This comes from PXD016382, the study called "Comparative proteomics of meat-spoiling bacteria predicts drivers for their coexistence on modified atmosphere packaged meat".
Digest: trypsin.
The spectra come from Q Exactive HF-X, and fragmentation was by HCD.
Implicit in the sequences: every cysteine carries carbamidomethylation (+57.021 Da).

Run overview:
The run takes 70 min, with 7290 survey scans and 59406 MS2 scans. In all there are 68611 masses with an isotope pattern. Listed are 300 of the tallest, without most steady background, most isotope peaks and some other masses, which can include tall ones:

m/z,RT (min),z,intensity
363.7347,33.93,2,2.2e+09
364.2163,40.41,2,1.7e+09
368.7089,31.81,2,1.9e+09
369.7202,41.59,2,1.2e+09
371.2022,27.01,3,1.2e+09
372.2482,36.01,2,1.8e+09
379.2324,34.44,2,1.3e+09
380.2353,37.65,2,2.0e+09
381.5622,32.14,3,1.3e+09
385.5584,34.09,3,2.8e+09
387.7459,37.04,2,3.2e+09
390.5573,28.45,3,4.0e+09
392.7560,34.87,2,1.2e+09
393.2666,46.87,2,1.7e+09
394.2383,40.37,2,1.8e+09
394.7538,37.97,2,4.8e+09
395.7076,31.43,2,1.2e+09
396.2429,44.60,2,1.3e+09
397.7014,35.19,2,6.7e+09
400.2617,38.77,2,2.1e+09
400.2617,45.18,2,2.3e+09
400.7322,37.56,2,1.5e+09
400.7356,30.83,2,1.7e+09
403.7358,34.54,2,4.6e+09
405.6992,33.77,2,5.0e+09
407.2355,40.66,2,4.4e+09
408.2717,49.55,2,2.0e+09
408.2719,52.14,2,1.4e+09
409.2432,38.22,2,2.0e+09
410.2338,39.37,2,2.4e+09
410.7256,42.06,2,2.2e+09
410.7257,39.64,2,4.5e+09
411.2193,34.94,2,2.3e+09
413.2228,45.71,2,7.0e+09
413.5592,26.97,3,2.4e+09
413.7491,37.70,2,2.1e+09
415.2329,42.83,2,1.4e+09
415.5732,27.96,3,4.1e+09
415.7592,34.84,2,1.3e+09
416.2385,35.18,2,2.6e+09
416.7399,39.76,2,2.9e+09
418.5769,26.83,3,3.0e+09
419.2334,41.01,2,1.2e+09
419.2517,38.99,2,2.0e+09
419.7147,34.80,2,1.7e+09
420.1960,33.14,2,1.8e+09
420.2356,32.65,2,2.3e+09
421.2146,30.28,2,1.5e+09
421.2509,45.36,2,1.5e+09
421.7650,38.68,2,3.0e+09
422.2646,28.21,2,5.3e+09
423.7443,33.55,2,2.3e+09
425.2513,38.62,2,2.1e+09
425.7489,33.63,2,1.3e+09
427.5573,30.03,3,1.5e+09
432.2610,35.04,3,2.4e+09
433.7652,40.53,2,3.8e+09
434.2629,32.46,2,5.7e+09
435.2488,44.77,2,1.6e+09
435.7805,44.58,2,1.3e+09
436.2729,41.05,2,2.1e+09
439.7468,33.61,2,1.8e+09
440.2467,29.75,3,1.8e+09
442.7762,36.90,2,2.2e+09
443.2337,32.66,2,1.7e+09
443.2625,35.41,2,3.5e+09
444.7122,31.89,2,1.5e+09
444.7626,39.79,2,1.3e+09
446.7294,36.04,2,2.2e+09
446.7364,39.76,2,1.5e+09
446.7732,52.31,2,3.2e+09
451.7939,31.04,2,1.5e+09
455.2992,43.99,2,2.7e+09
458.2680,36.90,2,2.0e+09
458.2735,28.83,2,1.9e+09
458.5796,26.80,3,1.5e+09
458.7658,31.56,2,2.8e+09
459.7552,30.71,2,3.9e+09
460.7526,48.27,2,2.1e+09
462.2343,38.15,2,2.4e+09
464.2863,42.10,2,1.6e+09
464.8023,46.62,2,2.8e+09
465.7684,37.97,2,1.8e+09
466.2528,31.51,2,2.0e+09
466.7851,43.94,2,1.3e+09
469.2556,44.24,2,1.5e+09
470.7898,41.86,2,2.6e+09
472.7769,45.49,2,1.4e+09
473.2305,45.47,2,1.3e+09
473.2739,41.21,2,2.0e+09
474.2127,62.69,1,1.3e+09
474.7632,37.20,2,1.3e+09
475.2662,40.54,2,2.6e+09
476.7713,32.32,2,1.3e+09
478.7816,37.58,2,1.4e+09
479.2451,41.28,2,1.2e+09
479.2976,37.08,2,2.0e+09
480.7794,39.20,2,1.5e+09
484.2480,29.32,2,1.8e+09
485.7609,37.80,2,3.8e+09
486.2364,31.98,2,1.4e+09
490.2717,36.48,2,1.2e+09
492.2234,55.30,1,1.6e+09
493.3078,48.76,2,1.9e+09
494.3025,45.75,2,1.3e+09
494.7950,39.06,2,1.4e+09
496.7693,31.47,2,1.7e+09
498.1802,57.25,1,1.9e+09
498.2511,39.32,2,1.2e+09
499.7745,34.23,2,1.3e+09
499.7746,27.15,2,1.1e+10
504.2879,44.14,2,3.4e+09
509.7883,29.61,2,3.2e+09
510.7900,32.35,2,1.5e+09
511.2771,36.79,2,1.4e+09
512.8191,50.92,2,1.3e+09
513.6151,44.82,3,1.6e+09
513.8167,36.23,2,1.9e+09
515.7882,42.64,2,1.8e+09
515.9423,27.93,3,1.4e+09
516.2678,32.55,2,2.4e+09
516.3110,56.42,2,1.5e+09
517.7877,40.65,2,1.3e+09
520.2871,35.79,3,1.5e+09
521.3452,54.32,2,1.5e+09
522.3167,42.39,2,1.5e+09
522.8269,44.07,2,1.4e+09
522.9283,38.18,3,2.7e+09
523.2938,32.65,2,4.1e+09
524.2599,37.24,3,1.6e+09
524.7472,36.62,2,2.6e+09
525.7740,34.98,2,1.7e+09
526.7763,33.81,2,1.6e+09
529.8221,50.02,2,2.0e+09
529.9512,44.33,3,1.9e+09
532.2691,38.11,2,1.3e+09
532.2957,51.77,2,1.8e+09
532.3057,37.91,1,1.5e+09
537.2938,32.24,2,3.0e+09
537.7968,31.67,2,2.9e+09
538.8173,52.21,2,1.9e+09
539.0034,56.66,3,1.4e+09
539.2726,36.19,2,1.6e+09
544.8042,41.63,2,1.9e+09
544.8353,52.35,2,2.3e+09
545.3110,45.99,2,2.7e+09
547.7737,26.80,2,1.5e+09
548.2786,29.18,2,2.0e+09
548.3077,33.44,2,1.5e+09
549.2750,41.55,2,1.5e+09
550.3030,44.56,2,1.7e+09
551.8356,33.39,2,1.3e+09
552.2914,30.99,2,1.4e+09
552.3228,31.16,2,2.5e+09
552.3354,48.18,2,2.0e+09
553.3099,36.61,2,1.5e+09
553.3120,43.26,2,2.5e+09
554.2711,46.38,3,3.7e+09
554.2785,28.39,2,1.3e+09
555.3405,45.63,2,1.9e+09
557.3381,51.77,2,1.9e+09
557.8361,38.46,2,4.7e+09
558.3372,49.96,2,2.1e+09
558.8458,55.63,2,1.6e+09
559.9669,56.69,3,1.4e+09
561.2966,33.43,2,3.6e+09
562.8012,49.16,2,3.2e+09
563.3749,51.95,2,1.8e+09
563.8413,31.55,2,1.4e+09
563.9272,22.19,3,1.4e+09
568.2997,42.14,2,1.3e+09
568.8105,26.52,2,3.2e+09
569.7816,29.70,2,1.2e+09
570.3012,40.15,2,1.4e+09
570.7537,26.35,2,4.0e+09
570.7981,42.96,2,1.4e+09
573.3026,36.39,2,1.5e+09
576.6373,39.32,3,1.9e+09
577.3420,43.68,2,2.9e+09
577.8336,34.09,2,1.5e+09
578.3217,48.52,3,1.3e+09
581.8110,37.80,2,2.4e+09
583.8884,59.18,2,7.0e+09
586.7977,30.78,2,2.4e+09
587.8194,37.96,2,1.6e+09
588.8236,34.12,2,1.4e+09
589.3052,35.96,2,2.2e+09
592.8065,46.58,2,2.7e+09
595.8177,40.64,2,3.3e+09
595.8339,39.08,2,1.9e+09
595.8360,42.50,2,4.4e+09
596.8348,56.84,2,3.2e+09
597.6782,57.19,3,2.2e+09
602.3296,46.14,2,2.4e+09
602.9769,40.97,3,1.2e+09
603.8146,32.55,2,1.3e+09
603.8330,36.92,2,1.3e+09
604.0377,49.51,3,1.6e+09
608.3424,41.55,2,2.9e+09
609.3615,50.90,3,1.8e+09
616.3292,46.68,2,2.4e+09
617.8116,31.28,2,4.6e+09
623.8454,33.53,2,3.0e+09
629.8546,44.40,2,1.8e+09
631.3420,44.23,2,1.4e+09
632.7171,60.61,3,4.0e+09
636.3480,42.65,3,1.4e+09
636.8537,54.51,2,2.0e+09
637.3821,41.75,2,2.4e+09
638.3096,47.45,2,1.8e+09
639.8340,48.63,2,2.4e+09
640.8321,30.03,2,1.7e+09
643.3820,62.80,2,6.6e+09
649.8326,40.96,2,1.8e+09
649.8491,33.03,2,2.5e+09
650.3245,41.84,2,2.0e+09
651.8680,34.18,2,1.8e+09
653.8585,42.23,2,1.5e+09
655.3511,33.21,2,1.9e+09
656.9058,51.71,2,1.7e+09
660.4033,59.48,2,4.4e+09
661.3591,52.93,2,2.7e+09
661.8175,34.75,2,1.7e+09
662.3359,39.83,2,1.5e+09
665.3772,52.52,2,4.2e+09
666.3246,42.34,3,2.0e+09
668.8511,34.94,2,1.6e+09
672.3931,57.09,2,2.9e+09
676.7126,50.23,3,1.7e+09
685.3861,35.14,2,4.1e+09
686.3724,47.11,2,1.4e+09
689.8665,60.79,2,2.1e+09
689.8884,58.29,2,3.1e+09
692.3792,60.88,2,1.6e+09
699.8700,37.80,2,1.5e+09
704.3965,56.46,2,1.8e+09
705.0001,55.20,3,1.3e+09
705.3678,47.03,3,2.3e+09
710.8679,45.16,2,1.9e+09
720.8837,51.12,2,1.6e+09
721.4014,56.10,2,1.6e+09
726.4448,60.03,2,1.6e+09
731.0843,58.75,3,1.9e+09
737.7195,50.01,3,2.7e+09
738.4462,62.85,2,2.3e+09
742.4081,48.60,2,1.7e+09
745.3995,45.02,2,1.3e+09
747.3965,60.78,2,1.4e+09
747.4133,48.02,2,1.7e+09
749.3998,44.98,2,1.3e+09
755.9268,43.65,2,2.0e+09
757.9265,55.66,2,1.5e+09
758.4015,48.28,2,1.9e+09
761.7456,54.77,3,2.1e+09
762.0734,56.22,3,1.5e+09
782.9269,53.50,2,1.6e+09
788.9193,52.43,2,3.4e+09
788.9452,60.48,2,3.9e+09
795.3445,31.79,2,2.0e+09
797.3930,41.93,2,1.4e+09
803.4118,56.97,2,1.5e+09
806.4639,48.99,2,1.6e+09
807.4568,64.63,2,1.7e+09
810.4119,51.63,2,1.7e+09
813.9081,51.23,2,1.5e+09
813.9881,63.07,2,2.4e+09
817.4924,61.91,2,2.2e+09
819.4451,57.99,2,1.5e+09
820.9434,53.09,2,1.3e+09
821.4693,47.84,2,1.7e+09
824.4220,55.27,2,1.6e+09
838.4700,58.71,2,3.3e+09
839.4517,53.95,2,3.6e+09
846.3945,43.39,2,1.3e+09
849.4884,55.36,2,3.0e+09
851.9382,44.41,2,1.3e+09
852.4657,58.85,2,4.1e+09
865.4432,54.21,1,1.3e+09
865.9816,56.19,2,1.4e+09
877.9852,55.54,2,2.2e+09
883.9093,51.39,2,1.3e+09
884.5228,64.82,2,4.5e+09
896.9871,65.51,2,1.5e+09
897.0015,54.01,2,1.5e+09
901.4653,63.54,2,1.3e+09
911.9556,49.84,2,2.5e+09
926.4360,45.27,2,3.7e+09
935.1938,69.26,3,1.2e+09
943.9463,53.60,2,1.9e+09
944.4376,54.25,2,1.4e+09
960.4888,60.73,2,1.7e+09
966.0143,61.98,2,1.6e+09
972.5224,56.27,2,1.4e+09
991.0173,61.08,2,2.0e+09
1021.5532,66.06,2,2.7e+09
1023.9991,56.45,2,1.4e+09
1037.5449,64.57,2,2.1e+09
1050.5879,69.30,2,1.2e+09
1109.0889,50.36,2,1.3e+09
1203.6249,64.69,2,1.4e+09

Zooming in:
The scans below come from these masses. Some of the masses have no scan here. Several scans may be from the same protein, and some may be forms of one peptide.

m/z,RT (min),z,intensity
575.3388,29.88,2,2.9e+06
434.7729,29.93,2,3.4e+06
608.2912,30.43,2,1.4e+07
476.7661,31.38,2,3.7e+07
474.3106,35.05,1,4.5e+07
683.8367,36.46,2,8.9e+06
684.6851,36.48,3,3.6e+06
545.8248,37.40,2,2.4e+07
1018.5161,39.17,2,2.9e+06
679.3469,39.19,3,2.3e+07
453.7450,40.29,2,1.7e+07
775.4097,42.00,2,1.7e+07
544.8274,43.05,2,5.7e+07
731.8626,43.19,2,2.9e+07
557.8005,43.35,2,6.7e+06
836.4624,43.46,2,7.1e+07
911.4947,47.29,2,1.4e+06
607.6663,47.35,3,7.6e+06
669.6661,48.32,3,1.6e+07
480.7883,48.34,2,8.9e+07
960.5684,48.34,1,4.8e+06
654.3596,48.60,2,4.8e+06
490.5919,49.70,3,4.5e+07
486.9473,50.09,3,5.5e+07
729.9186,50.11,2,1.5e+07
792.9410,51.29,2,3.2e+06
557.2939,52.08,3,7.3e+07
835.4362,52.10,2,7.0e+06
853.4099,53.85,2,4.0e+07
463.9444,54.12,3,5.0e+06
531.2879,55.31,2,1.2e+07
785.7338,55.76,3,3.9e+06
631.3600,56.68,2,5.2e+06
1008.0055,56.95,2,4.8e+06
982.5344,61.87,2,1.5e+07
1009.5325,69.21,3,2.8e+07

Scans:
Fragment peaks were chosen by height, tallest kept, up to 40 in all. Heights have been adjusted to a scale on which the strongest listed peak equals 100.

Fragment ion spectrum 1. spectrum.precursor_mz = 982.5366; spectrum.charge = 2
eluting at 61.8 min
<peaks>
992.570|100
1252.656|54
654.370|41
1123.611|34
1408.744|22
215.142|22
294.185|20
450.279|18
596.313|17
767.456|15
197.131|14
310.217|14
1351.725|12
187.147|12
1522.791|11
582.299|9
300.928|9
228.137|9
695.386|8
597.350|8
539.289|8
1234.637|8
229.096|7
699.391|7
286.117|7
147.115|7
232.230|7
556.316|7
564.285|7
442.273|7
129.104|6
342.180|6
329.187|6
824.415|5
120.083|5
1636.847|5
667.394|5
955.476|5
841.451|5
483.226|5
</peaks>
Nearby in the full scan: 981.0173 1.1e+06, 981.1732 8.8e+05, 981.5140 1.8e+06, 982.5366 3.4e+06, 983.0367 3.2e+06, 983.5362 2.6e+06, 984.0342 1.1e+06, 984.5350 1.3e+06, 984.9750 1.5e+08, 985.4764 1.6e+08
Potential peptides:
1) ITLNNGVEMPQIGFGVFK | 0.99
Explained peaks: [(120.083, "immonium F"), (129.104, "y1-H2O"), (147.115, "y1"), (187.147, "a2"), (197.131, "b2-H2O"), (215.142, "b2"), (228.137, "internal-LN"), (229.096, "internal-NN"), (286.117, "internal-NNG"), (294.185, "y2"), (310.217, "b3-H2O"), (329.187, "internal-TLN"), (342.180, "internal-LNN"), (442.273, "b4"), (450.279, "y4"), (539.289, "b5-NH3"), (556.316, "b5"), (596.313, "b6-NH3"), (597.350, "y5"), (654.370, "y6"), (695.386, "b7-NH3"), (767.456, "y7"), (841.451, "b8"), (955.476, "b9-NH3"), (992.570, "y9"), (1123.611, "y10"), (1234.637, "y11-H2O"), (1252.656, "y11"), (1351.725, "y12"), (1408.744, "y13"), (1522.791, "y14"), (1636.847, "y15")]

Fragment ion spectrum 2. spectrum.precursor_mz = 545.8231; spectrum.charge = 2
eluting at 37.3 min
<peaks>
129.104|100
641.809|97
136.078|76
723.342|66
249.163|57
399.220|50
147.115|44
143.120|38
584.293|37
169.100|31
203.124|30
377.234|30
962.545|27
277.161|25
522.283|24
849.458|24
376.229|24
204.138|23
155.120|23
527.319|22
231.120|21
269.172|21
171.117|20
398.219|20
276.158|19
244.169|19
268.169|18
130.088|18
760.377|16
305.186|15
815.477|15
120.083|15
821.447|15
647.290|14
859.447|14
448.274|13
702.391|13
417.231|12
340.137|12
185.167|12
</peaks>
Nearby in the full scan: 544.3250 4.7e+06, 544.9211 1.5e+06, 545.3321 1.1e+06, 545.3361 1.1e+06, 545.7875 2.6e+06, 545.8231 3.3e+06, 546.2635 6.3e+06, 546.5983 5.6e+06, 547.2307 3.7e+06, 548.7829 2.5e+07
Potential peptides:
1) KLAELQNFK | 0.90
Explained peaks: [(120.083, "immonium F"), (130.088, "y1-NH3"), (147.115, "y1"), (269.172, "b5-H2O++"), (849.458, "y7"), (962.545, "y8")]

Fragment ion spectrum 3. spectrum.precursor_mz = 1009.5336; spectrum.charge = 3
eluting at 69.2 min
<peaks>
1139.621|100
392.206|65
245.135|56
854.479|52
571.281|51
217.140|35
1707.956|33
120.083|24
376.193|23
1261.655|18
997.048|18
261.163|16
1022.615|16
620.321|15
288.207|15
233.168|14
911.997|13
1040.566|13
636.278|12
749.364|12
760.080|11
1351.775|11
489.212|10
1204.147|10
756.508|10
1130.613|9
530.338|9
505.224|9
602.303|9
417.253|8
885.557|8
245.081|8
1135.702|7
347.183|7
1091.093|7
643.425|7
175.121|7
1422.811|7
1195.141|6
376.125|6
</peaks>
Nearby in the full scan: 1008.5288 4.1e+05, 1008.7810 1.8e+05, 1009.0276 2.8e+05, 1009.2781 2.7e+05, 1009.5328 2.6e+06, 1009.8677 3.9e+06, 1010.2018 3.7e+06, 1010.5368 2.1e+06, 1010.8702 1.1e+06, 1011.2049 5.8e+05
Potential peptides:
1) MLFLDEPTSGLDPSTASEIHELLLELR | 0.99
Explained peaks: [(120.083, "immonium F"), (175.121, "y1"), (217.140, "a2"), (233.168, "internal-LF-CO"), (245.081, "internal-DE"), (245.135, "b2"), (261.163, "internal-LF"), (288.207, "y2"), (376.193, "internal-FLD"), (392.206, "b3"), (417.253, "y3"), (530.338, "y4"), (571.281, "internal-PTSGLD"), (602.303, "b5-H2O"), (620.321, "b5"), (643.425, "y5"), (749.364, "b6"), (756.508, "y6"), (854.479, "y15++"), (885.557, "y7"), (911.997, "y16++"), (997.048, "y18++"), (1022.615, "y8"), (1040.566, "y19++"), (1091.093, "y20++"), (1130.613, "y21-H2O++"), (1135.702, "y9"), (1139.621, "y21++"), (1195.141, "y22-H2O++"), (1204.147, "y22++"), (1261.655, "y23++"), (1351.775, "y11"), (1422.811, "y12"), (1707.956, "y15")]

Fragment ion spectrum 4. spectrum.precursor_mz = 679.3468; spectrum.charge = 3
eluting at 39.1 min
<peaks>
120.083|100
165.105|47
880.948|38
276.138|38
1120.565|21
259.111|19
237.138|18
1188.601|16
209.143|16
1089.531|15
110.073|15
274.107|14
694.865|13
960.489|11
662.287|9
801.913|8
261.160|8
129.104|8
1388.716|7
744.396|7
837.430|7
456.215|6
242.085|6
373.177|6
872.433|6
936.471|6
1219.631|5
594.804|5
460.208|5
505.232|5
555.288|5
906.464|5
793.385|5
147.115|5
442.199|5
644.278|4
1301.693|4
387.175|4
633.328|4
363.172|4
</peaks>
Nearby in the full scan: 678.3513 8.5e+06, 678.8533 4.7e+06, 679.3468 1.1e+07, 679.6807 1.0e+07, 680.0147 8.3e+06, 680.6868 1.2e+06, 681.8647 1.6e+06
Potential peptides:
1) FQSADVSIVEAQQKDENK | 0.99
Explained peaks: [(120.083, "immonium F"), (129.104, "y1-H2O"), (147.115, "y1"), (259.111, "b2-NH3"), (261.160, "y2"), (274.107, "internal-SAD"), (276.138, "b2"), (363.172, "b3"), (373.177, "y3-NH3"), (505.232, "y4"), (594.804, "y10++"), (633.328, "y5"), (694.865, "y12++"), (744.396, "y13++"), (801.913, "y14++"), (837.430, "y15++"), (872.433, "y16-NH3++"), (880.948, "y16++"), (936.471, "y17-NH3++"), (960.489, "y8"), (1089.531, "y9"), (1188.601, "y10"), (1301.693, "y11"), (1388.716, "y12")]

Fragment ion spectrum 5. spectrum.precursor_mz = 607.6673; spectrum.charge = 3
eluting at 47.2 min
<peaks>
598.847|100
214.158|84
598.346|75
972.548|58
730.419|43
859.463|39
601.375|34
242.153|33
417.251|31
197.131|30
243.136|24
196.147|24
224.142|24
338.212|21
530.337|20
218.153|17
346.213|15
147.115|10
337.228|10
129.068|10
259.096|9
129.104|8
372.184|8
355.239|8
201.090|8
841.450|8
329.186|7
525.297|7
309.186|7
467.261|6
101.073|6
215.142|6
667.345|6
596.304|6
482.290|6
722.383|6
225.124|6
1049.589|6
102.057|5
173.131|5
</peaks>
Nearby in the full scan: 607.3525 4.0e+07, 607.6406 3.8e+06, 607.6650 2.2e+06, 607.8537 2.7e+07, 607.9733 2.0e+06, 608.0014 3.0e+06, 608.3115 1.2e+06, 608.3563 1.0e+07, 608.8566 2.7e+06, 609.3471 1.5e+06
Potential peptides:
1) EAISQGVSPEEIVGIHR | 0.55
Explained peaks: [(102.057, "a1"), (201.090, "b2"), (482.290, "y4"), (525.297, "y9++"), (667.345, "b7-H2O"), (1049.589, "y9")]

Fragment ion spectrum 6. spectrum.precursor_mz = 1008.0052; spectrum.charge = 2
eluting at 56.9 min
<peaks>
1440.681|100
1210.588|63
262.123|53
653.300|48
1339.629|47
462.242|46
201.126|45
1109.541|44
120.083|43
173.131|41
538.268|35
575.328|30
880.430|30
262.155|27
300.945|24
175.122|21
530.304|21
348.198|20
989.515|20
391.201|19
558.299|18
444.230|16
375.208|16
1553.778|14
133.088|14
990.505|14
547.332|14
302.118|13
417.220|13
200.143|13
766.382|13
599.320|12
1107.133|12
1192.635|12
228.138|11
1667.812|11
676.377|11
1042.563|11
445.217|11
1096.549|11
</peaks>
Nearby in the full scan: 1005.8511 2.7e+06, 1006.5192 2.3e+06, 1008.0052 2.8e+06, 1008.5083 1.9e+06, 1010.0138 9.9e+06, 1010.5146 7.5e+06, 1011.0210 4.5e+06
Potential peptides:
1) SLFNITETTQNIDFESR | 0.99
Explained peaks: [(120.083, "immonium F"), (173.131, "a2"), (175.122, "y1"), (200.143, "internal-NI-CO"), (201.126, "b2"), (228.138, "internal-NI"), (262.123, "internal-FN"), (262.155, "y2"), (348.198, "b3"), (375.208, "internal-LFN"), (391.201, "y3"), (444.230, "b4-H2O"), (445.217, "b4-NH3"), (462.242, "b4"), (538.268, "y4"), (547.332, "a5"), (558.299, "b5-NH3"), (575.328, "b5"), (653.300, "y5"), (676.377, "b6"), (766.382, "y6"), (880.430, "y7"), (989.515, "b9-H2O"), (1109.541, "y9"), (1210.588, "y10"), (1339.629, "y11"), (1440.681, "y12"), (1553.778, "y13"), (1667.812, "y14")]

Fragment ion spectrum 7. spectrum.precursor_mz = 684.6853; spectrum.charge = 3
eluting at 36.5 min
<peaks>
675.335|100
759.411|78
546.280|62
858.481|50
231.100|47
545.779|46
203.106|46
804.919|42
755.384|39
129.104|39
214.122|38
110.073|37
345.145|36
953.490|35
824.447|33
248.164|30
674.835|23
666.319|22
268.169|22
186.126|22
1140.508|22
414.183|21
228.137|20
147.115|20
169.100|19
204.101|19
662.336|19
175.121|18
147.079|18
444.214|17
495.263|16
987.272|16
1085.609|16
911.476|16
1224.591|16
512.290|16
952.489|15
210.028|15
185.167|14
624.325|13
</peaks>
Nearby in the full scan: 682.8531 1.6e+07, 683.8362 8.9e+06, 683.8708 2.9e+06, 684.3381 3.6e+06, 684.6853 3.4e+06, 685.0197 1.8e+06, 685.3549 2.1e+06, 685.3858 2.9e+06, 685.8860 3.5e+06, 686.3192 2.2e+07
Potential peptides:
1) TENVVSVVNTSTNKTDDTK | 0.90
Explained peaks: [(129.104, "y1-H2O"), (147.115, "y1"), (203.106, "a2"), (231.100, "b2"), (248.164, "y2"), (345.145, "b3"), (444.214, "b4"), (662.336, "y12++"), (755.384, "y14++"), (804.919, "y15++"), (911.476, "y17++"), (1224.591, "y11")]

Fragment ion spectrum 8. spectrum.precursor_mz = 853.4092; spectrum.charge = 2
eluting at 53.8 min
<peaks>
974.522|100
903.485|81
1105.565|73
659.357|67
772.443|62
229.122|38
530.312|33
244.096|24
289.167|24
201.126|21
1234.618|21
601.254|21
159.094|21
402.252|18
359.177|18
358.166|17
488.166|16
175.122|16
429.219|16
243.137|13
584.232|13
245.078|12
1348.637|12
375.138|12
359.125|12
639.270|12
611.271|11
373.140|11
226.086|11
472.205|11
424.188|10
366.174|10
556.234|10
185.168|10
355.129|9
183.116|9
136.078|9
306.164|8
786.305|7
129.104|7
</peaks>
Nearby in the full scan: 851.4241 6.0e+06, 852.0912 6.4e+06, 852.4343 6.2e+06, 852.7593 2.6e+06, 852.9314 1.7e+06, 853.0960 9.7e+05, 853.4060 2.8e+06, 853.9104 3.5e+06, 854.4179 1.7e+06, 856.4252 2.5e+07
Potential peptides:
1) LDENEMAMIEQLNR | 0.99
Explained peaks: [(175.122, "y1"), (201.126, "a2"), (226.086, "internal-EN-H2O"), (229.122, "b2"), (243.137, "internal-IE"), (244.096, "internal-EN"), (245.078, "internal-DE"), (289.167, "y2"), (355.129, "internal-ENE-H2O"), (358.166, "b3"), (359.125, "internal-DEN"), (373.140, "internal-ENE"), (375.138, "internal-NEM"), (402.252, "y3"), (488.166, "internal-DENE"), (530.312, "y4"), (584.232, "b5-NH3"), (601.254, "b5"), (659.357, "y5"), (772.443, "y6"), (786.305, "b7-NH3"), (903.485, "y7"), (974.522, "y8"), (1105.565, "y9"), (1234.618, "y10")]

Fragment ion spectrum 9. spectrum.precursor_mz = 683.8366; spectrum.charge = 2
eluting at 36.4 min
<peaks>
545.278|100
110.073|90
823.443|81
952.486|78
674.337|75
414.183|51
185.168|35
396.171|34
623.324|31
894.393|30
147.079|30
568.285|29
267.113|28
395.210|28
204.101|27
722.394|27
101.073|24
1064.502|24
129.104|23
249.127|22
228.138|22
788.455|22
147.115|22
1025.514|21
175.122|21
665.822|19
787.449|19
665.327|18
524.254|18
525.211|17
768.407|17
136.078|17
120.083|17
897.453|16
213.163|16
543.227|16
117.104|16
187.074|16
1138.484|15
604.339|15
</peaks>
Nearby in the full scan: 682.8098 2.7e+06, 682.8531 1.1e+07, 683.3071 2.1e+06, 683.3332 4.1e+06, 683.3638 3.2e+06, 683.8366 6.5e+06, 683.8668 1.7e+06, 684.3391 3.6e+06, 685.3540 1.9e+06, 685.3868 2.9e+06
Potential peptides:
1) EFHETVVEGYR picked at isotope +1 | 0.99
Explained peaks: [(110.073, "immonium H"), (120.083, "immonium F"), (136.078, "immonium Y"), (175.122, "y1"), (187.074, "internal-EG"), (249.127, "a2"), (267.113, "internal-HE"), (395.210, "y3"), (396.171, "b3-H2O"), (414.183, "b3"), (524.254, "y4"), (543.227, "b4"), (545.278, "y9++"), (623.324, "y5"), (722.394, "y6"), (823.443, "y7"), (952.486, "y8")]

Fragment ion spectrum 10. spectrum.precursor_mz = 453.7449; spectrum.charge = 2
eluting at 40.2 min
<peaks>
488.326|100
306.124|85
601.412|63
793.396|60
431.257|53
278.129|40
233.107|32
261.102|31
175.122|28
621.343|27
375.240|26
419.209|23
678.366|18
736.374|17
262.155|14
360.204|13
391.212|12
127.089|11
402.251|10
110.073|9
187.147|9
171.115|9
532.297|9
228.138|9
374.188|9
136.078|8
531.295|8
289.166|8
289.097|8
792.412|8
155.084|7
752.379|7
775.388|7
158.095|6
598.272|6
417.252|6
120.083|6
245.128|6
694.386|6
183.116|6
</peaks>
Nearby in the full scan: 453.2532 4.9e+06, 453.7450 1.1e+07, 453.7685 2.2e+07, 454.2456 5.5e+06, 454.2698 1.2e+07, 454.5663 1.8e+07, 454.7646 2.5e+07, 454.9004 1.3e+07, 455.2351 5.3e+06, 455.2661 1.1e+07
Potential peptides:
1) IGDGFIER | 0.99
Explained peaks: [(120.083, "immonium F"), (158.095, "y1-NH3"), (171.115, "b2"), (175.122, "y1"), (417.252, "y3"), (621.343, "y5"), (736.374, "y6"), (775.388, "y7-H2O"), (793.396, "y7")]

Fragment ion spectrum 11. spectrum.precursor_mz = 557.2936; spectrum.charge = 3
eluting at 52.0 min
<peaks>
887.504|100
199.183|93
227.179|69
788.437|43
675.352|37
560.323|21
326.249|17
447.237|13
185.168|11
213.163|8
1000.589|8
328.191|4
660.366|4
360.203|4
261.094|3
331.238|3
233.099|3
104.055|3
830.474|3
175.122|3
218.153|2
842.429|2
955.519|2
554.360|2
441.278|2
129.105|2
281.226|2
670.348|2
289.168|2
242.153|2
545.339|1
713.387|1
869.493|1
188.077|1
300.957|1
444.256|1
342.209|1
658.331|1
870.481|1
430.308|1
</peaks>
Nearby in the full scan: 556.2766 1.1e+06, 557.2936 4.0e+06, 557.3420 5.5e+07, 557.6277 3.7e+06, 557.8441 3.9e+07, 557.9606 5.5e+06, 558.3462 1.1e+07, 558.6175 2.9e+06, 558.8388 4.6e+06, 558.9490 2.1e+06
Potential peptides:
1) MELQNVLEMNHIAK | 0.90
Explained peaks: [(104.055, "immonium M"), (129.105, "y1-H2O"), (218.153, "y2"), (233.099, "a2"), (261.094, "b2"), (331.238, "y3"), (713.387, "y6"), (842.429, "y7"), (955.519, "y8")]
Probable co-eluting peptide: LLGGIDDVIAK (2+, m/z 557.34): b2 227.179, y4 430.308, y5 545.339, y6 660.366, y8 830.474

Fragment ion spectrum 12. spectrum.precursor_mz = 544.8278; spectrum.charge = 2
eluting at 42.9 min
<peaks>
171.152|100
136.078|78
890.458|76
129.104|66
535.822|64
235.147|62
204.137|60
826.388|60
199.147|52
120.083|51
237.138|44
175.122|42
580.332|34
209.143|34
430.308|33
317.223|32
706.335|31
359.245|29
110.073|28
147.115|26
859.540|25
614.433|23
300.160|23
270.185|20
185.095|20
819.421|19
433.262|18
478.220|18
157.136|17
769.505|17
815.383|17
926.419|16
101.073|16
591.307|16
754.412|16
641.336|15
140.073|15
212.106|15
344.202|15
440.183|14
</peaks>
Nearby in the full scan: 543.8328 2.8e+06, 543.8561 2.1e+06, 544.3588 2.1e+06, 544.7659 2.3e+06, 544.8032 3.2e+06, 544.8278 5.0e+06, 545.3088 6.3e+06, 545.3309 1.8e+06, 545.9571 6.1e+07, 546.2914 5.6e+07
Potential peptides:
1) QTSGTAILLGK | 0.99
Explained peaks: [(101.073, "a1"), (129.104, "y1-H2O"), (147.115, "y1"), (204.137, "y2"), (212.106, "b2-H2O"), (317.223, "y3"), (430.308, "y4"), (535.822, "p-H2O++"), (614.433, "y6"), (641.336, "b7-H2O"), (859.540, "y9")]

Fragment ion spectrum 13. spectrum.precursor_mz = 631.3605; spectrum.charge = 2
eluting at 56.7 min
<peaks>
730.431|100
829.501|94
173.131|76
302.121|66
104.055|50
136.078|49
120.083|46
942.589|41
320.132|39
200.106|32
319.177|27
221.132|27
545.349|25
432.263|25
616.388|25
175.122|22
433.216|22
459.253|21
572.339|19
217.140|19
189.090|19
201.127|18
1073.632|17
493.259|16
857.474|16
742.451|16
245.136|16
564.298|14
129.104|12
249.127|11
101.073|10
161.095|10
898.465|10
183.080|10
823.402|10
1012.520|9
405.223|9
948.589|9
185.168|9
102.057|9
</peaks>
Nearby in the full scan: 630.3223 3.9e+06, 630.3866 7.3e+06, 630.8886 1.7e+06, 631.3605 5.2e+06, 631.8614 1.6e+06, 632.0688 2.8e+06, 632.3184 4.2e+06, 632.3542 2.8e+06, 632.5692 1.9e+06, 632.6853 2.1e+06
Potential peptides:
1) STMLVNAILGSR | 0.99
Explained peaks: [(104.055, "immonium M"), (161.095, "a2"), (175.122, "y1"), (189.090, "b2"), (217.140, "internal-ML-CO"), (245.136, "internal-ML"), (302.121, "b3-H2O"), (319.177, "y3"), (320.132, "b3"), (405.223, "a4"), (432.263, "y4"), (433.216, "b4"), (545.349, "y5"), (616.388, "y6"), (730.431, "y7"), (829.501, "y8"), (942.589, "y9"), (1073.632, "y10")]

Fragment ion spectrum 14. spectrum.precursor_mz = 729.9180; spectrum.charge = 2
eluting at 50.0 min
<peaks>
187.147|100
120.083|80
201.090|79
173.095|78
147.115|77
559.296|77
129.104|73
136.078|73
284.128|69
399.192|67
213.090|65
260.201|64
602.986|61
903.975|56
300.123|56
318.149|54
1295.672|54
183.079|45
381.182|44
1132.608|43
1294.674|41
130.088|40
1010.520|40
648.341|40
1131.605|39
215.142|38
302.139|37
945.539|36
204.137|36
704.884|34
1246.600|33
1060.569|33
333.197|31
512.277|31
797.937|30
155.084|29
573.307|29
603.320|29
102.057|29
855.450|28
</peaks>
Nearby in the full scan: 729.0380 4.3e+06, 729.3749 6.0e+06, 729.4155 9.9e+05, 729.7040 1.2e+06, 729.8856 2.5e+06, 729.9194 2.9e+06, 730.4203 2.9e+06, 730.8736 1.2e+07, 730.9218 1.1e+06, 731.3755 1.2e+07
Potential peptides:
1) RGEILGFLGPSGAGK | 0.60
Explained peaks: [(120.083, "immonium F"), (130.088, "y1-NH3"), (147.115, "y1"), (204.137, "y2"), (512.277, "b10-NH3++"), (573.307, "y7"), (648.341, "b14-NH3++"), (1294.674, "b14-H2O"), (1295.672, "b14-NH3")]

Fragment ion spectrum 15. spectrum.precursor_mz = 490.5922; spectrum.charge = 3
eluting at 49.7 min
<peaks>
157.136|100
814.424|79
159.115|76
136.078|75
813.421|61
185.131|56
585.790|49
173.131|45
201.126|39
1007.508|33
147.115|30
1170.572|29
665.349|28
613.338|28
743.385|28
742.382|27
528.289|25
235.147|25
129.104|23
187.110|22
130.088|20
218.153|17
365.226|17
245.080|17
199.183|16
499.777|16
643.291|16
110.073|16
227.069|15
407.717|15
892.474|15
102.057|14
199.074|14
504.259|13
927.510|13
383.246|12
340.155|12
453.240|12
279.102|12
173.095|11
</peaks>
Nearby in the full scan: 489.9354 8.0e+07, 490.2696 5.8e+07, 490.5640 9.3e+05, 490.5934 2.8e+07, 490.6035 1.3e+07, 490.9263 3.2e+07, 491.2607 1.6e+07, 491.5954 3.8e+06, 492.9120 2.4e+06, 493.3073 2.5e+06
Potential peptides:
1) LSVYDNLHYFAK | 0.99
Explained peaks: [(110.073, "immonium H"), (129.104, "y1-H2O"), (130.088, "y1-NH3"), (136.078, "immonium Y"), (147.115, "y1"), (173.131, "a2"), (201.126, "b2"), (218.153, "y2"), (365.226, "y3"), (504.259, "y8++"), (528.289, "y4"), (585.790, "y9++"), (665.349, "y5"), (892.474, "y7"), (1007.508, "y8"), (1170.572, "y9")]
Probable co-eluting peptide: EDLLAIAETEHVK (3+, m/z 489.94): b2 245.080, y3 383.246, y5 613.338, y6 742.382, y7 813.421

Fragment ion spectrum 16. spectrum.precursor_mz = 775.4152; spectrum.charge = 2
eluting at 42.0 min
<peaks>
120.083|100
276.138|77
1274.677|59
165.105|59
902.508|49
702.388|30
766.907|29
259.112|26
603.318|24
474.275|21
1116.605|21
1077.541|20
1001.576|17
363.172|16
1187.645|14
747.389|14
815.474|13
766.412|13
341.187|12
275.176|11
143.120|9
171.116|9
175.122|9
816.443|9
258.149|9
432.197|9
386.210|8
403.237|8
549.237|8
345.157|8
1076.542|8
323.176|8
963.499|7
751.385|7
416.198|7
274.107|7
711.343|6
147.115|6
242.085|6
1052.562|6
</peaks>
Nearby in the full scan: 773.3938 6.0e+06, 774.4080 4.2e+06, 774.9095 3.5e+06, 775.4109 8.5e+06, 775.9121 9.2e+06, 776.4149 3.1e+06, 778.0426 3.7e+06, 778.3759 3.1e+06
Relative to scan 4, this peptide measures about 486.20 Da lighter. Shared peaks include scan 4's b2, b3 and y1. Moved by the same mass: scan 4's y8 to 474.275 (y4 here), y9 to 603.318 (y5 here), y10 to 702.388 (y6 here), y11 to 815.474 (y7 here), y12 to 902.508 (y8 here).
Potential peptides:
1) FQSADVSIVEAQQK | 0.90
Explained peaks: [(120.083, "immonium F"), (147.115, "y1"), (258.149, "y2-NH3"), (259.112, "b2-NH3"), (274.107, "internal-SAD"), (275.176, "y2"), (276.138, "b2"), (345.157, "b3-H2O"), (363.172, "b3"), (386.210, "y3-NH3"), (403.237, "y3"), (416.198, "b4-H2O"), (474.275, "y4"), (549.237, "b5"), (603.318, "y5"), (702.388, "y6"), (815.474, "y7"), (902.508, "y8"), (1001.576, "y9"), (1076.542, "b10"), (1116.605, "y10"), (1187.645, "y11"), (1274.677, "y12")]

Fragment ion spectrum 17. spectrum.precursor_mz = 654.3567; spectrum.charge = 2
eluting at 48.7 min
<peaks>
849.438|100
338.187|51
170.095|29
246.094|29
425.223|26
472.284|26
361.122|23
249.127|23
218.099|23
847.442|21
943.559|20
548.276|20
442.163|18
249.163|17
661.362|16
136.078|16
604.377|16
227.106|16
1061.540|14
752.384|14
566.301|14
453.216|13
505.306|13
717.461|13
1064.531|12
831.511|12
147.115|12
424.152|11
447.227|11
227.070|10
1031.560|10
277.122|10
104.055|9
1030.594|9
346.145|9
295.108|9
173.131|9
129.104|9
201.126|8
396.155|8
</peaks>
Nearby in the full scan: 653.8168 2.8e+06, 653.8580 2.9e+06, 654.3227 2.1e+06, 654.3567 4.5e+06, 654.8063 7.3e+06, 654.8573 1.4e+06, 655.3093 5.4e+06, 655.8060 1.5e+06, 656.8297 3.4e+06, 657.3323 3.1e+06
Potential peptides:
1) EFSPEIVSVATK picked at isotope +1 | 0.99
Explained peaks: [(129.104, "y1-H2O"), (147.115, "y1"), (249.127, "a2"), (277.122, "b2"), (346.145, "b3-H2O"), (472.284, "y9++"), (505.306, "y5"), (604.377, "y6"), (717.461, "y7"), (943.559, "y9"), (1030.594, "y10")]

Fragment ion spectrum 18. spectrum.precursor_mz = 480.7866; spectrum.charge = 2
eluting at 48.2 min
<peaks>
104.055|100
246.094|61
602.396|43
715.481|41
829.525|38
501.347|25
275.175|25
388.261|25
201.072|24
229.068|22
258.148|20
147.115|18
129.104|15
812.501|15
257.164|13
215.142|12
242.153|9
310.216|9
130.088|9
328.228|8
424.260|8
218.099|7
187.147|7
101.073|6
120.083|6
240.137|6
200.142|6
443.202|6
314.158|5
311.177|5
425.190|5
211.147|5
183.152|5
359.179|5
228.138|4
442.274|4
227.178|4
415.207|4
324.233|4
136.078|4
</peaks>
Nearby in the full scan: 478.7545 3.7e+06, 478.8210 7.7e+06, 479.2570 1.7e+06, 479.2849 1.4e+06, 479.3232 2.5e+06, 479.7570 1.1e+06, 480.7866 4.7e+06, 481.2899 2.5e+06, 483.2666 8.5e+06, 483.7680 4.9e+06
Potential peptides:
1) MNLTLLQK | 0.99
Explained peaks: [(101.073, "immonium Q"), (104.055, "immonium M"), (129.104, "y1-H2O"), (130.088, "y1-NH3"), (147.115, "y1"), (187.147, "internal-LT-CO"), (200.142, "internal-NL-CO"), (215.142, "internal-LT"), (218.099, "a2"), (227.178, "internal-LL"), (228.138, "internal-NL"), (229.068, "b2-NH3"), (242.153, "internal-LQ"), (246.094, "b2"), (257.164, "y2-H2O"), (258.148, "y2-NH3"), (275.175, "y2"), (310.216, "internal-LTL-H2O"), (328.228, "internal-LTL"), (359.179, "b3"), (388.261, "y3"), (442.274, "internal-NLTL"), (443.202, "b4-NH3"), (501.347, "y4"), (602.396, "y5"), (715.481, "y6"), (812.501, "y7-NH3"), (829.525, "y7")]

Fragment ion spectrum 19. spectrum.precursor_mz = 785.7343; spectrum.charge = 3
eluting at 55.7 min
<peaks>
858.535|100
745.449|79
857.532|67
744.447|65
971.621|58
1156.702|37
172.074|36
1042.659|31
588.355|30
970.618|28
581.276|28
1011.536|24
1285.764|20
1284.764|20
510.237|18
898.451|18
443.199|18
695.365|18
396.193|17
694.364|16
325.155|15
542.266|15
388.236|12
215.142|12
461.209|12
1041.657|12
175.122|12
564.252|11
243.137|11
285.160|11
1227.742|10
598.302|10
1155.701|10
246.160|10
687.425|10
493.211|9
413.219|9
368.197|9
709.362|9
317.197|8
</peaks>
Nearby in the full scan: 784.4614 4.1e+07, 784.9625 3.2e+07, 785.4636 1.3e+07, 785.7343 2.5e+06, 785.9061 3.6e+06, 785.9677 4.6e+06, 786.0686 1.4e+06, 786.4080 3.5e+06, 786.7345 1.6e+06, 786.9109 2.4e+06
Potential peptides:
1) ELIYSFHELSAQDIADNVYK | 0.60
Explained peaks: [(215.142, "a2"), (243.137, "b2"), (510.237, "b8++"), (709.362, "y6")]

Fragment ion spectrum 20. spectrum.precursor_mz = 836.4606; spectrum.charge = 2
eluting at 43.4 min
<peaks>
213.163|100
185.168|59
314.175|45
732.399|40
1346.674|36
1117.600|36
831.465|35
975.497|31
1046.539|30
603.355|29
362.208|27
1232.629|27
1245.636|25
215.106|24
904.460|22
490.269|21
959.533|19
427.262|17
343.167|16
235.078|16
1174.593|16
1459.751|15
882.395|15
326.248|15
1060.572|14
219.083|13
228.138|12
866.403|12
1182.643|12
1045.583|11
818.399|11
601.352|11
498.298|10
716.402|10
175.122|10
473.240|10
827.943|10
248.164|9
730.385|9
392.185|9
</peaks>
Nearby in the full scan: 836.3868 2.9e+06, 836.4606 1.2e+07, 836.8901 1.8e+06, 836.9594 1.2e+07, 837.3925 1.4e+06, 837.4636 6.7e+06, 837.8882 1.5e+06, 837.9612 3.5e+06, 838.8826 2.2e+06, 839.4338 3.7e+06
Potential peptides:
1) VLLNDGTQVELQNTK | 0.99
Explained peaks: [(185.168, "a2"), (213.163, "b2"), (228.138, "internal-LN"), (248.164, "y2"), (326.248, "b3"), (343.167, "internal-LND"), (362.208, "y3"), (473.240, "y4-NH3"), (490.269, "y4"), (603.355, "y5"), (730.385, "y13++"), (732.399, "y6"), (827.943, "p-NH3++"), (831.465, "y7"), (959.533, "y8"), (1060.572, "y9"), (1117.600, "y10"), (1182.643, "b11"), (1232.629, "y11"), (1346.674, "y12"), (1459.751, "y13")]
Probable co-eluting peptide: DVVIAQAASTDAQINR (2+, m/z 836.45): y1 175.122, b2 215.106, b3 314.175, b4 427.262, b5 498.298, y5 601.352, y8 904.460, y9 975.497, y10 1046.539, y11 1174.593, y12 1245.636

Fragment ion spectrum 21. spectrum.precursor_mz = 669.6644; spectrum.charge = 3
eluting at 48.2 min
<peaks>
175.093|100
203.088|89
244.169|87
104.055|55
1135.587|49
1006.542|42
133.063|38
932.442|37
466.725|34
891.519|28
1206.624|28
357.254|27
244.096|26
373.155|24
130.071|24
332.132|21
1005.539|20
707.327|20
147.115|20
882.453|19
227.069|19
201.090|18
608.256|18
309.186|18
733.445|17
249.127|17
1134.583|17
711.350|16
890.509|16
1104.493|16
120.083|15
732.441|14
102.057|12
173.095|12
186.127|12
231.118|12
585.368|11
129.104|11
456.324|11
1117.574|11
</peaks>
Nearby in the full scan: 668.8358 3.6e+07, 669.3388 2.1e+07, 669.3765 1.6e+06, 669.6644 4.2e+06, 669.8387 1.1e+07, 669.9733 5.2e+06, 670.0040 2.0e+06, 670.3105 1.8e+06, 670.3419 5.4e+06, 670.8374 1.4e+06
Potential peptides:
1) DQGTAIFLTTHNMEEATK | 0.60
Explained peaks: [(104.055, "immonium M"), (120.083, "immonium F"), (147.115, "y1"), (227.069, "b2-NH3"), (244.096, "b2"), (707.327, "b13-NH3++"), (711.350, "y12++"), (882.453, "y16++")]

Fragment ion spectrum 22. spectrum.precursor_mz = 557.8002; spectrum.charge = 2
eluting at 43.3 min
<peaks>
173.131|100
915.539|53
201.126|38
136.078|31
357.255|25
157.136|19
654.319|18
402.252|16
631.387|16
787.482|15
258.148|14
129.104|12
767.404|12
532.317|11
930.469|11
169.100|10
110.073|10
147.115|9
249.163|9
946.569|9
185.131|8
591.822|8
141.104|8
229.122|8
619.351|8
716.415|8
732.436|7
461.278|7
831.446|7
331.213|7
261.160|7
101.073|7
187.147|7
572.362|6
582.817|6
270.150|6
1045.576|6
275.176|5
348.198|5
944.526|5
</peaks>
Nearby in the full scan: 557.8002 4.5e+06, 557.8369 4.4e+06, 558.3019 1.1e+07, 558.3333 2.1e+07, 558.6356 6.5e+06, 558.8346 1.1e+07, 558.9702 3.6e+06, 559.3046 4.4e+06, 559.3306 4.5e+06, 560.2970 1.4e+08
Potential peptides:
1) ALYLSYEAGK | 0.99
Explained peaks: [(129.104, "y1-H2O"), (136.078, "immonium Y"), (147.115, "y1"), (157.136, "a2"), (185.131, "b2"), (258.148, "y3-NH3"), (275.176, "y3"), (348.198, "b3"), (461.278, "b4"), (654.319, "y6"), (767.404, "y7"), (930.469, "y8")]

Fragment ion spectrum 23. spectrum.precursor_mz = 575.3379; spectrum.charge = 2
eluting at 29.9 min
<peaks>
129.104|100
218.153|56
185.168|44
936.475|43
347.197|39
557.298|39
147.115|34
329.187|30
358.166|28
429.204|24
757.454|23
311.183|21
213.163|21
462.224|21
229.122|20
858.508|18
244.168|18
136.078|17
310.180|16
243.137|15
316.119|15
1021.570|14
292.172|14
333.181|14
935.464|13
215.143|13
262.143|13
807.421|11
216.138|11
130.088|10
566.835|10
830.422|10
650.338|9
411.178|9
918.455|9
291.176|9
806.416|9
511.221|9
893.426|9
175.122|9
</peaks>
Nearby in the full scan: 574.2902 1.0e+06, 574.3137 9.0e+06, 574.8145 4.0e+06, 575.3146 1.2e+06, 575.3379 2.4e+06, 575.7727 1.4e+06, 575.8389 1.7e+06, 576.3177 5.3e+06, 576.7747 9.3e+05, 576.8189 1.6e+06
Potential peptides:
1) KYTPLTTTPK | 0.99
Explained peaks: [(129.104, "y1-H2O"), (130.088, "y1-NH3"), (136.078, "immonium Y"), (147.115, "y1"), (244.168, "y2"), (292.172, "b2"), (757.454, "y7"), (858.508, "y8"), (1021.570, "y9")]

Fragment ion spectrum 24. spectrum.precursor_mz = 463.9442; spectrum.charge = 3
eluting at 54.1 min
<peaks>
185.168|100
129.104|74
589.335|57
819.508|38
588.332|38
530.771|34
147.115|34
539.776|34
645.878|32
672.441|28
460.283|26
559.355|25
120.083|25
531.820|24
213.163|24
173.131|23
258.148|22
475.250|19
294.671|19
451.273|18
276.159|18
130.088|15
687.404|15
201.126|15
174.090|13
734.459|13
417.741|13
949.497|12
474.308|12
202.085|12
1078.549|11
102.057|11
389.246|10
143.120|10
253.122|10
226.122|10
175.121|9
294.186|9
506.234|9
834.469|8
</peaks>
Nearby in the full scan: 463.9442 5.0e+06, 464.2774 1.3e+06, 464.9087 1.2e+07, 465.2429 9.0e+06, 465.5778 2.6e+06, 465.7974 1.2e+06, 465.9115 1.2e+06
Potential peptides:
1) VLN(+0.98)DKFLVALEK | 0.99
Explained peaks: [(102.057, "immonium E"), (120.083, "immonium F"), (129.104, "y1-H2O"), (130.088, "y1-NH3"), (147.115, "y1"), (185.168, "a2"), (213.163, "b2"), (258.148, "y2-H2O"), (276.159, "y2"), (389.246, "y3"), (460.283, "y4"), (474.308, "y8++"), (506.234, "internal-N(+0.98)DKF"), (531.820, "y9++"), (559.355, "y5"), (589.335, "y10++"), (645.878, "y11++"), (672.441, "y6"), (819.508, "y7")]

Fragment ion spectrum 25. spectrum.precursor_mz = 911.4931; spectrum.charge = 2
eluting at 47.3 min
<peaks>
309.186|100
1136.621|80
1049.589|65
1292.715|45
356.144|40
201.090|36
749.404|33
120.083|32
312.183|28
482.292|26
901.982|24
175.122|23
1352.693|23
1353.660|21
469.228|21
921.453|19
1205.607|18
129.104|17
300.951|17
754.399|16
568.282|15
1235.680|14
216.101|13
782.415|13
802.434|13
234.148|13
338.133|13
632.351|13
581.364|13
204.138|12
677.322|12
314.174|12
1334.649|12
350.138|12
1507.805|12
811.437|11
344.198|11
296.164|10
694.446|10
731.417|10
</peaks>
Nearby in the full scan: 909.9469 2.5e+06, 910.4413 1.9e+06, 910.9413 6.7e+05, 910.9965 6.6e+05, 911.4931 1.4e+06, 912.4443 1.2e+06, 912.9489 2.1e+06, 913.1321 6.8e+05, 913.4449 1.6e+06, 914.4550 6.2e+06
Potential peptides:
1) EAISQGVSPEEIVGIHR picked at isotope +1 | 0.99
Explained peaks: [(175.122, "y1"), (201.090, "b2"), (216.101, "internal-SQ"), (296.164, "b3-H2O"), (312.183, "y2"), (314.174, "b3"), (482.292, "y4"), (568.282, "b6-H2O"), (581.364, "y5"), (694.446, "y6"), (802.434, "y15-NH3++"), (901.982, "p-H2O++"), (1049.589, "y9"), (1136.621, "y10"), (1292.715, "y12"), (1507.805, "y14")]

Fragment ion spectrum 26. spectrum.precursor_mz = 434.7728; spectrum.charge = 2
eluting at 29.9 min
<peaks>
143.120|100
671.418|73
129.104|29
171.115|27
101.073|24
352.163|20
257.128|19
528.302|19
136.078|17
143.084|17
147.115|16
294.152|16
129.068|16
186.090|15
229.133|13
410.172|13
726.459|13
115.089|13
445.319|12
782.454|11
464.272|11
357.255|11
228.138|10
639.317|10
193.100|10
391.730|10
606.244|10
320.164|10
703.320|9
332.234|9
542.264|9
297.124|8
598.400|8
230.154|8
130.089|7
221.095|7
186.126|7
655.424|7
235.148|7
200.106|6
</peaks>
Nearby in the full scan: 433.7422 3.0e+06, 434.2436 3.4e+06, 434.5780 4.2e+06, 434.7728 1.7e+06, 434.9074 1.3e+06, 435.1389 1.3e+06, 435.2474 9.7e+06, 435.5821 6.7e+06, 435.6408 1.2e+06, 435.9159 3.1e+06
Potential peptides:
1) AAAAVQPIK | 0.75
Explained peaks: [(101.073, "immonium Q"), (115.089, "a2"), (129.104, "y1-H2O"), (130.089, "y1-NH3"), (143.084, "b2"), (147.115, "y1"), (186.126, "a3"), (357.255, "y3"), (655.424, "y6"), (726.459, "y7")]

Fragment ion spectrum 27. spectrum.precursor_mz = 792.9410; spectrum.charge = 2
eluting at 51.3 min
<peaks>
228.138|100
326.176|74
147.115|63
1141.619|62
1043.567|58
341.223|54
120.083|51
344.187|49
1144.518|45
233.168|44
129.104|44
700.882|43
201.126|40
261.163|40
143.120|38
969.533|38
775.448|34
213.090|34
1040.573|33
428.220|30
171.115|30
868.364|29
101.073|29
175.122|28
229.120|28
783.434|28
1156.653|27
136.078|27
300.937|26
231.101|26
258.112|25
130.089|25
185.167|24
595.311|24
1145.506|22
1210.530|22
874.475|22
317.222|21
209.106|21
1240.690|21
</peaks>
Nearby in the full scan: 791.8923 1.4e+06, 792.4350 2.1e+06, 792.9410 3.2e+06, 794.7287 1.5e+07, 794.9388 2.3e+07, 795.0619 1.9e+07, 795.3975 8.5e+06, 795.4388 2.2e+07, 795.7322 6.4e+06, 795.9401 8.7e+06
Potential peptides:
1) ETLVTAGHLVMDAVK picked at isotope +1 | 0.99
Explained peaks: [(129.104, "y1-H2O"), (130.089, "y1-NH3"), (147.115, "y1"), (213.090, "b2-H2O"), (231.101, "b2"), (317.222, "y3"), (326.176, "b3-H2O"), (344.187, "b3"), (775.448, "y7"), (783.434, "p-H2O++"), (969.533, "y9"), (1040.573, "y10"), (1141.619, "y11"), (1240.690, "y12")]

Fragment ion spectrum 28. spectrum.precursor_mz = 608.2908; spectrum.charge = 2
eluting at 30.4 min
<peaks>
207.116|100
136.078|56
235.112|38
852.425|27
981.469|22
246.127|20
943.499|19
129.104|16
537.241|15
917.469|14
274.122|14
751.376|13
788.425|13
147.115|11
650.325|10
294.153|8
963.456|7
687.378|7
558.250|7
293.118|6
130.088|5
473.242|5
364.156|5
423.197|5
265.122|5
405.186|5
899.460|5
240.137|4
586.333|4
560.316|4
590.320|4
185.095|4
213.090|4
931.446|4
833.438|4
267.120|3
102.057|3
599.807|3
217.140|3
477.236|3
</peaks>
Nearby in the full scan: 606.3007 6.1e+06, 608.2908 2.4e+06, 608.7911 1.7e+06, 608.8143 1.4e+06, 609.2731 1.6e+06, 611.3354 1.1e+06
Potential peptides:
1) AYETTLNEM(+15.99)K | 0.99
Explained peaks: [(102.057, "immonium E"), (129.104, "y1-H2O"), (130.088, "y1-NH3"), (136.078, "immonium Y"), (147.115, "y1"), (207.116, "a2"), (235.112, "b2"), (265.122, "internal-YE-CO"), (293.118, "internal-YE"), (294.153, "y2"), (364.156, "b3"), (405.186, "y3-H2O"), (423.197, "y3"), (473.242, "y4-CH4SO"), (537.241, "y4"), (650.325, "y5"), (687.378, "y6-CH4SO"), (751.376, "y6"), (788.425, "y7-CH4SO"), (852.425, "y7"), (917.469, "y8-CH4SO"), (963.456, "y8-H2O"), (981.469, "y8")]

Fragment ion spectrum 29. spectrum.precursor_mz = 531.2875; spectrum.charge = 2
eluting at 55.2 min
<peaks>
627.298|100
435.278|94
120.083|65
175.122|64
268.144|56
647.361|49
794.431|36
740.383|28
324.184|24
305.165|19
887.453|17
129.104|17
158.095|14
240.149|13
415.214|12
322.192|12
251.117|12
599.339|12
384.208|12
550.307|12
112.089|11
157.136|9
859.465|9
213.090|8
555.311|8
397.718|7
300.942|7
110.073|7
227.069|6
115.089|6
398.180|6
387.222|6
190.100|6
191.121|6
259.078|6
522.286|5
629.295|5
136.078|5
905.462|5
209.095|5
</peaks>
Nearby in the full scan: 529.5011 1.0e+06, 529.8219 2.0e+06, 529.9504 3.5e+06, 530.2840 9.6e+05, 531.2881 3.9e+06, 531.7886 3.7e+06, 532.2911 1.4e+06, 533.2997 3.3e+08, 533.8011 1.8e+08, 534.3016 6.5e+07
Potential peptides:
1) (-17.03)-QRFPDIFR | 0.99
Explained peaks: [(112.089, "immonium R-NH3"), (120.083, "immonium F"), (158.095, "y1-NH3"), (175.122, "y1"), (213.090, "internal-PD"), (240.149, "a2"), (251.117, "b2-NH3"), (268.144, "b2"), (305.165, "y2-NH3"), (322.192, "y2"), (324.184, "y5++"), (387.222, "a3"), (397.718, "y6++"), (415.214, "b3"), (435.278, "y3"), (522.286, "p-H2O++"), (550.307, "y4"), (627.298, "b5"), (647.361, "y5"), (740.383, "b6"), (794.431, "y6"), (887.453, "b7")]

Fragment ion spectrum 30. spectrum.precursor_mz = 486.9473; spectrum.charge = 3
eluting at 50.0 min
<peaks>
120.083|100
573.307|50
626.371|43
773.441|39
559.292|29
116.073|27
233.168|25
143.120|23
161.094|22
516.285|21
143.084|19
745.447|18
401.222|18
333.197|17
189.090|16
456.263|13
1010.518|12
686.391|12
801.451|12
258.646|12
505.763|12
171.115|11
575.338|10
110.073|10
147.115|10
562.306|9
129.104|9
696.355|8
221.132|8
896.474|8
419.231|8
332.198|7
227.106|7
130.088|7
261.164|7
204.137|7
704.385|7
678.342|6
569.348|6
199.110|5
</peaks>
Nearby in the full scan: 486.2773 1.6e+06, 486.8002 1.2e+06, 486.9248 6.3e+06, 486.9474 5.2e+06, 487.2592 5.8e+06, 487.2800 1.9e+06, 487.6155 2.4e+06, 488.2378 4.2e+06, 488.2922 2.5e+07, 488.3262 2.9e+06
Potential peptides:
1) RGEILGFLGPSGAGK | 0.99
Explained peaks: [(120.083, "immonium F"), (129.104, "y1-H2O"), (130.088, "y1-NH3"), (143.120, "internal-LG-CO"), (147.115, "y1"), (171.115, "internal-LG"), (204.137, "y2"), (233.168, "internal-FL-CO"), (258.646, "y6++"), (261.164, "internal-FL"), (332.198, "y4"), (401.222, "y5-H2O"), (419.231, "y5"), (456.263, "b4"), (516.285, "y6"), (569.348, "b5"), (573.307, "y7"), (626.371, "b6"), (686.391, "y8"), (745.447, "a7"), (773.441, "b7")]
Probable co-eluting peptide: STFLNSLHPEWK (3+, m/z 486.92): b2 189.090, y2 333.197, y4 559.292, y5 696.355, y7 896.474, y8 1010.518

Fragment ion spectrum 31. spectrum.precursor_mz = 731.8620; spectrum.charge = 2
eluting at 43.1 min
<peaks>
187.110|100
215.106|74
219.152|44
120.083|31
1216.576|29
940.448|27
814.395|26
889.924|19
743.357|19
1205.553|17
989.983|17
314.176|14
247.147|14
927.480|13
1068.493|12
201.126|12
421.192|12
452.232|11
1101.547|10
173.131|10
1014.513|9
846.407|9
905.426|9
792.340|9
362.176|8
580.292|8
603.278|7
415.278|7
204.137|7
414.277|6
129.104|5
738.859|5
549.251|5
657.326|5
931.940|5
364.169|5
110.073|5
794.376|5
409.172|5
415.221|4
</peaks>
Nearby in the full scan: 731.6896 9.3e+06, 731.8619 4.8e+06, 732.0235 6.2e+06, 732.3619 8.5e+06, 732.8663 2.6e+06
Potential peptides:
1) FVDSSLAYQGYGR | 0.99
Explained peaks: [(120.083, "immonium F"), (219.152, "a2"), (247.147, "b2"), (362.176, "b3"), (452.232, "y4"), (580.292, "y5"), (743.357, "y6"), (814.395, "y7"), (927.480, "y8"), (1014.513, "y9"), (1101.547, "y10"), (1216.576, "y11")]

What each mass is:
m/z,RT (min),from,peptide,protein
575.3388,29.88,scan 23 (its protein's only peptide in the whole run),KYTPLTTTPK,recU (rests on one peptide)
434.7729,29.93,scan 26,AAAAVQPIK (uncertain),"NlpC/P60 domain-containing protein (A0A291BYC1), if the peptide is right"
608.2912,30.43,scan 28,AYETTLNEM(+15.99)K,ytbE
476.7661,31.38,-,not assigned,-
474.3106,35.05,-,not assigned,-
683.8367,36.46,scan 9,EFHETVVEGYR picked at isotope +1,tmk
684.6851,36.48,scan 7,TENVVSVVNTSTNKTDDTK,NlpC/P60 domain-containing protein (A0A291BYC1)
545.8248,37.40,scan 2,KLAELQNFK,rsbU
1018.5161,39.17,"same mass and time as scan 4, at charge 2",FQSADVSIVEAQQKDENK,NlpC/P60 domain-containing protein (A0A291BYC1)
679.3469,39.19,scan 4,FQSADVSIVEAQQKDENK,NlpC/P60 domain-containing protein (A0A291BYC1)
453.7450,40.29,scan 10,IGDGFIER,rsbU
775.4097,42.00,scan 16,FQSADVSIVEAQQK,NlpC/P60 domain-containing protein (A0A291BYC1)
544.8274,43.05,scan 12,QTSGTAILLGK,ABC transporter ATP-binding protein (A0A1D2LPR8)
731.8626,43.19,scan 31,FVDSSLAYQGYGR,tmk
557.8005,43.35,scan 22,ALYLSYEAGK,dxr
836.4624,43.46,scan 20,VLLNDGTQVELQNTK,ABC transporter ATP-binding protein (A0A1D2LPR8)
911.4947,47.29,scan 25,EAISQGVSPEEIVGIHR picked at isotope +1,rsbU
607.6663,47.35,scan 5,EAISQGVSPEEIVGIHR (uncertain),"rsbU, if the peptide is right"
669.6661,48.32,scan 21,DQGTAIFLTTHNMEEATK (uncertain),"ABC transporter ATP-binding protein (A0A1D2LPR8), if the peptide is right"
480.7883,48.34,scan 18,MNLTLLQK,codY
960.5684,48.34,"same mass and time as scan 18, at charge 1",MNLTLLQK,codY
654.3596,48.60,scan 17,EFSPEIVSVATK picked at isotope +1,dxr
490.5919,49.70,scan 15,LSVYDNLHYFAK,ABC transporter ATP-binding protein (A0A1D2LPR8)
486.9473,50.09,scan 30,RGEILGFLGPSGAGK,ABC transporter ATP-binding protein (A0A1D2LPR8)
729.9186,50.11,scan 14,RGEILGFLGPSGAGK (uncertain),"ABC transporter ATP-binding protein (A0A1D2LPR8), if the peptide is right"
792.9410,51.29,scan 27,ETLVTAGHLVMDAVK picked at isotope +1,dxr
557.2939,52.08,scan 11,MELQNVLEMNHIAK,ABC transporter ATP-binding protein (A0A1D2LPR8)
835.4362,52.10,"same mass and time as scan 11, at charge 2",MELQNVLEMNHIAK,ABC transporter ATP-binding protein (A0A1D2LPR8)
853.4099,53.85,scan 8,LDENEMAMIEQLNR,ytbE
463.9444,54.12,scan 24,VLN(+0.98)DKFLVALEK,codY
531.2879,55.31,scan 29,(-17.03)-QRFPDIFR,tmk
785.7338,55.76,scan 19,ELIYSFHELSAQDIADNVYK (uncertain),"rsbU, if the peptide is right"
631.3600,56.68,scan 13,STMLVNAILGSR,dxr
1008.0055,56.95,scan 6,SLFNITETTQNIDFESR,codY
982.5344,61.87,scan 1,ITLNNGVEMPQIGFGVFK,ytbE
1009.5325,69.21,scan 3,MLFLDEPTSGLDPSTASEIHELLLELR,ABC transporter ATP-binding protein (A0A1D2LPR8)

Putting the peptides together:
- Scans 1, 8 and 28: 3 peptides of Aldo/keto reductase (ytbE, A0A1D2LK16). These scans cover residues 9-26, 89-98 and 248-261 of its 275 residues.
- Scans 2, 10 and 25: 3 peptides of Serine phosphatase controls the activity of the piezosome (Stressosome) (rsbU, A0A2X0QPA6). These scans cover residues 37-53, 282-289 and 314-322 of its 336 residues. Scans 5 and 19 may belong here too.
- Scans 3, 11, 12, 15, 20 and 30: 6 peptides of ABC transporter ATP-binding protein (BTBSAS_90116, A0A1D2LPR8). These scans cover residues 1-14, 31-45, 58-68, 94-105, 154-180 and 232-246 of its 284 residues. Scans 14 and 21 may belong here too.
- Scans 4, 7 and 16: 3 peptides of NlpC/P60 domain-containing protein (CNY62_07085, A0A291BYC1). These scans cover residues 145-162 and 255-273 of its 409 residues. Scan 26 may belong here too.
- Scans 6, 18 and 24: 3 peptides of Global transcriptional regulator CodY (codY, A0A1D2KW56). These scans cover residues 1-8, 80-96 and 246-257 of its 260 residues.
- Scans 9, 29 and 31: 3 peptides of Thymidylate kinase (tmk, A0A1D2KF56). These scans cover residues 99-111, 165-175 and 207-214 of its 220 residues.
- Scans 13, 17, 22 and 27: 4 peptides of 1-deoxy-D-xylulose 5-phosphate reductoisomerase (dxr, A0A1D2L3K1). These scans cover residues 47-58, 89-100, 121-135 and 303-312 of its 379 residues.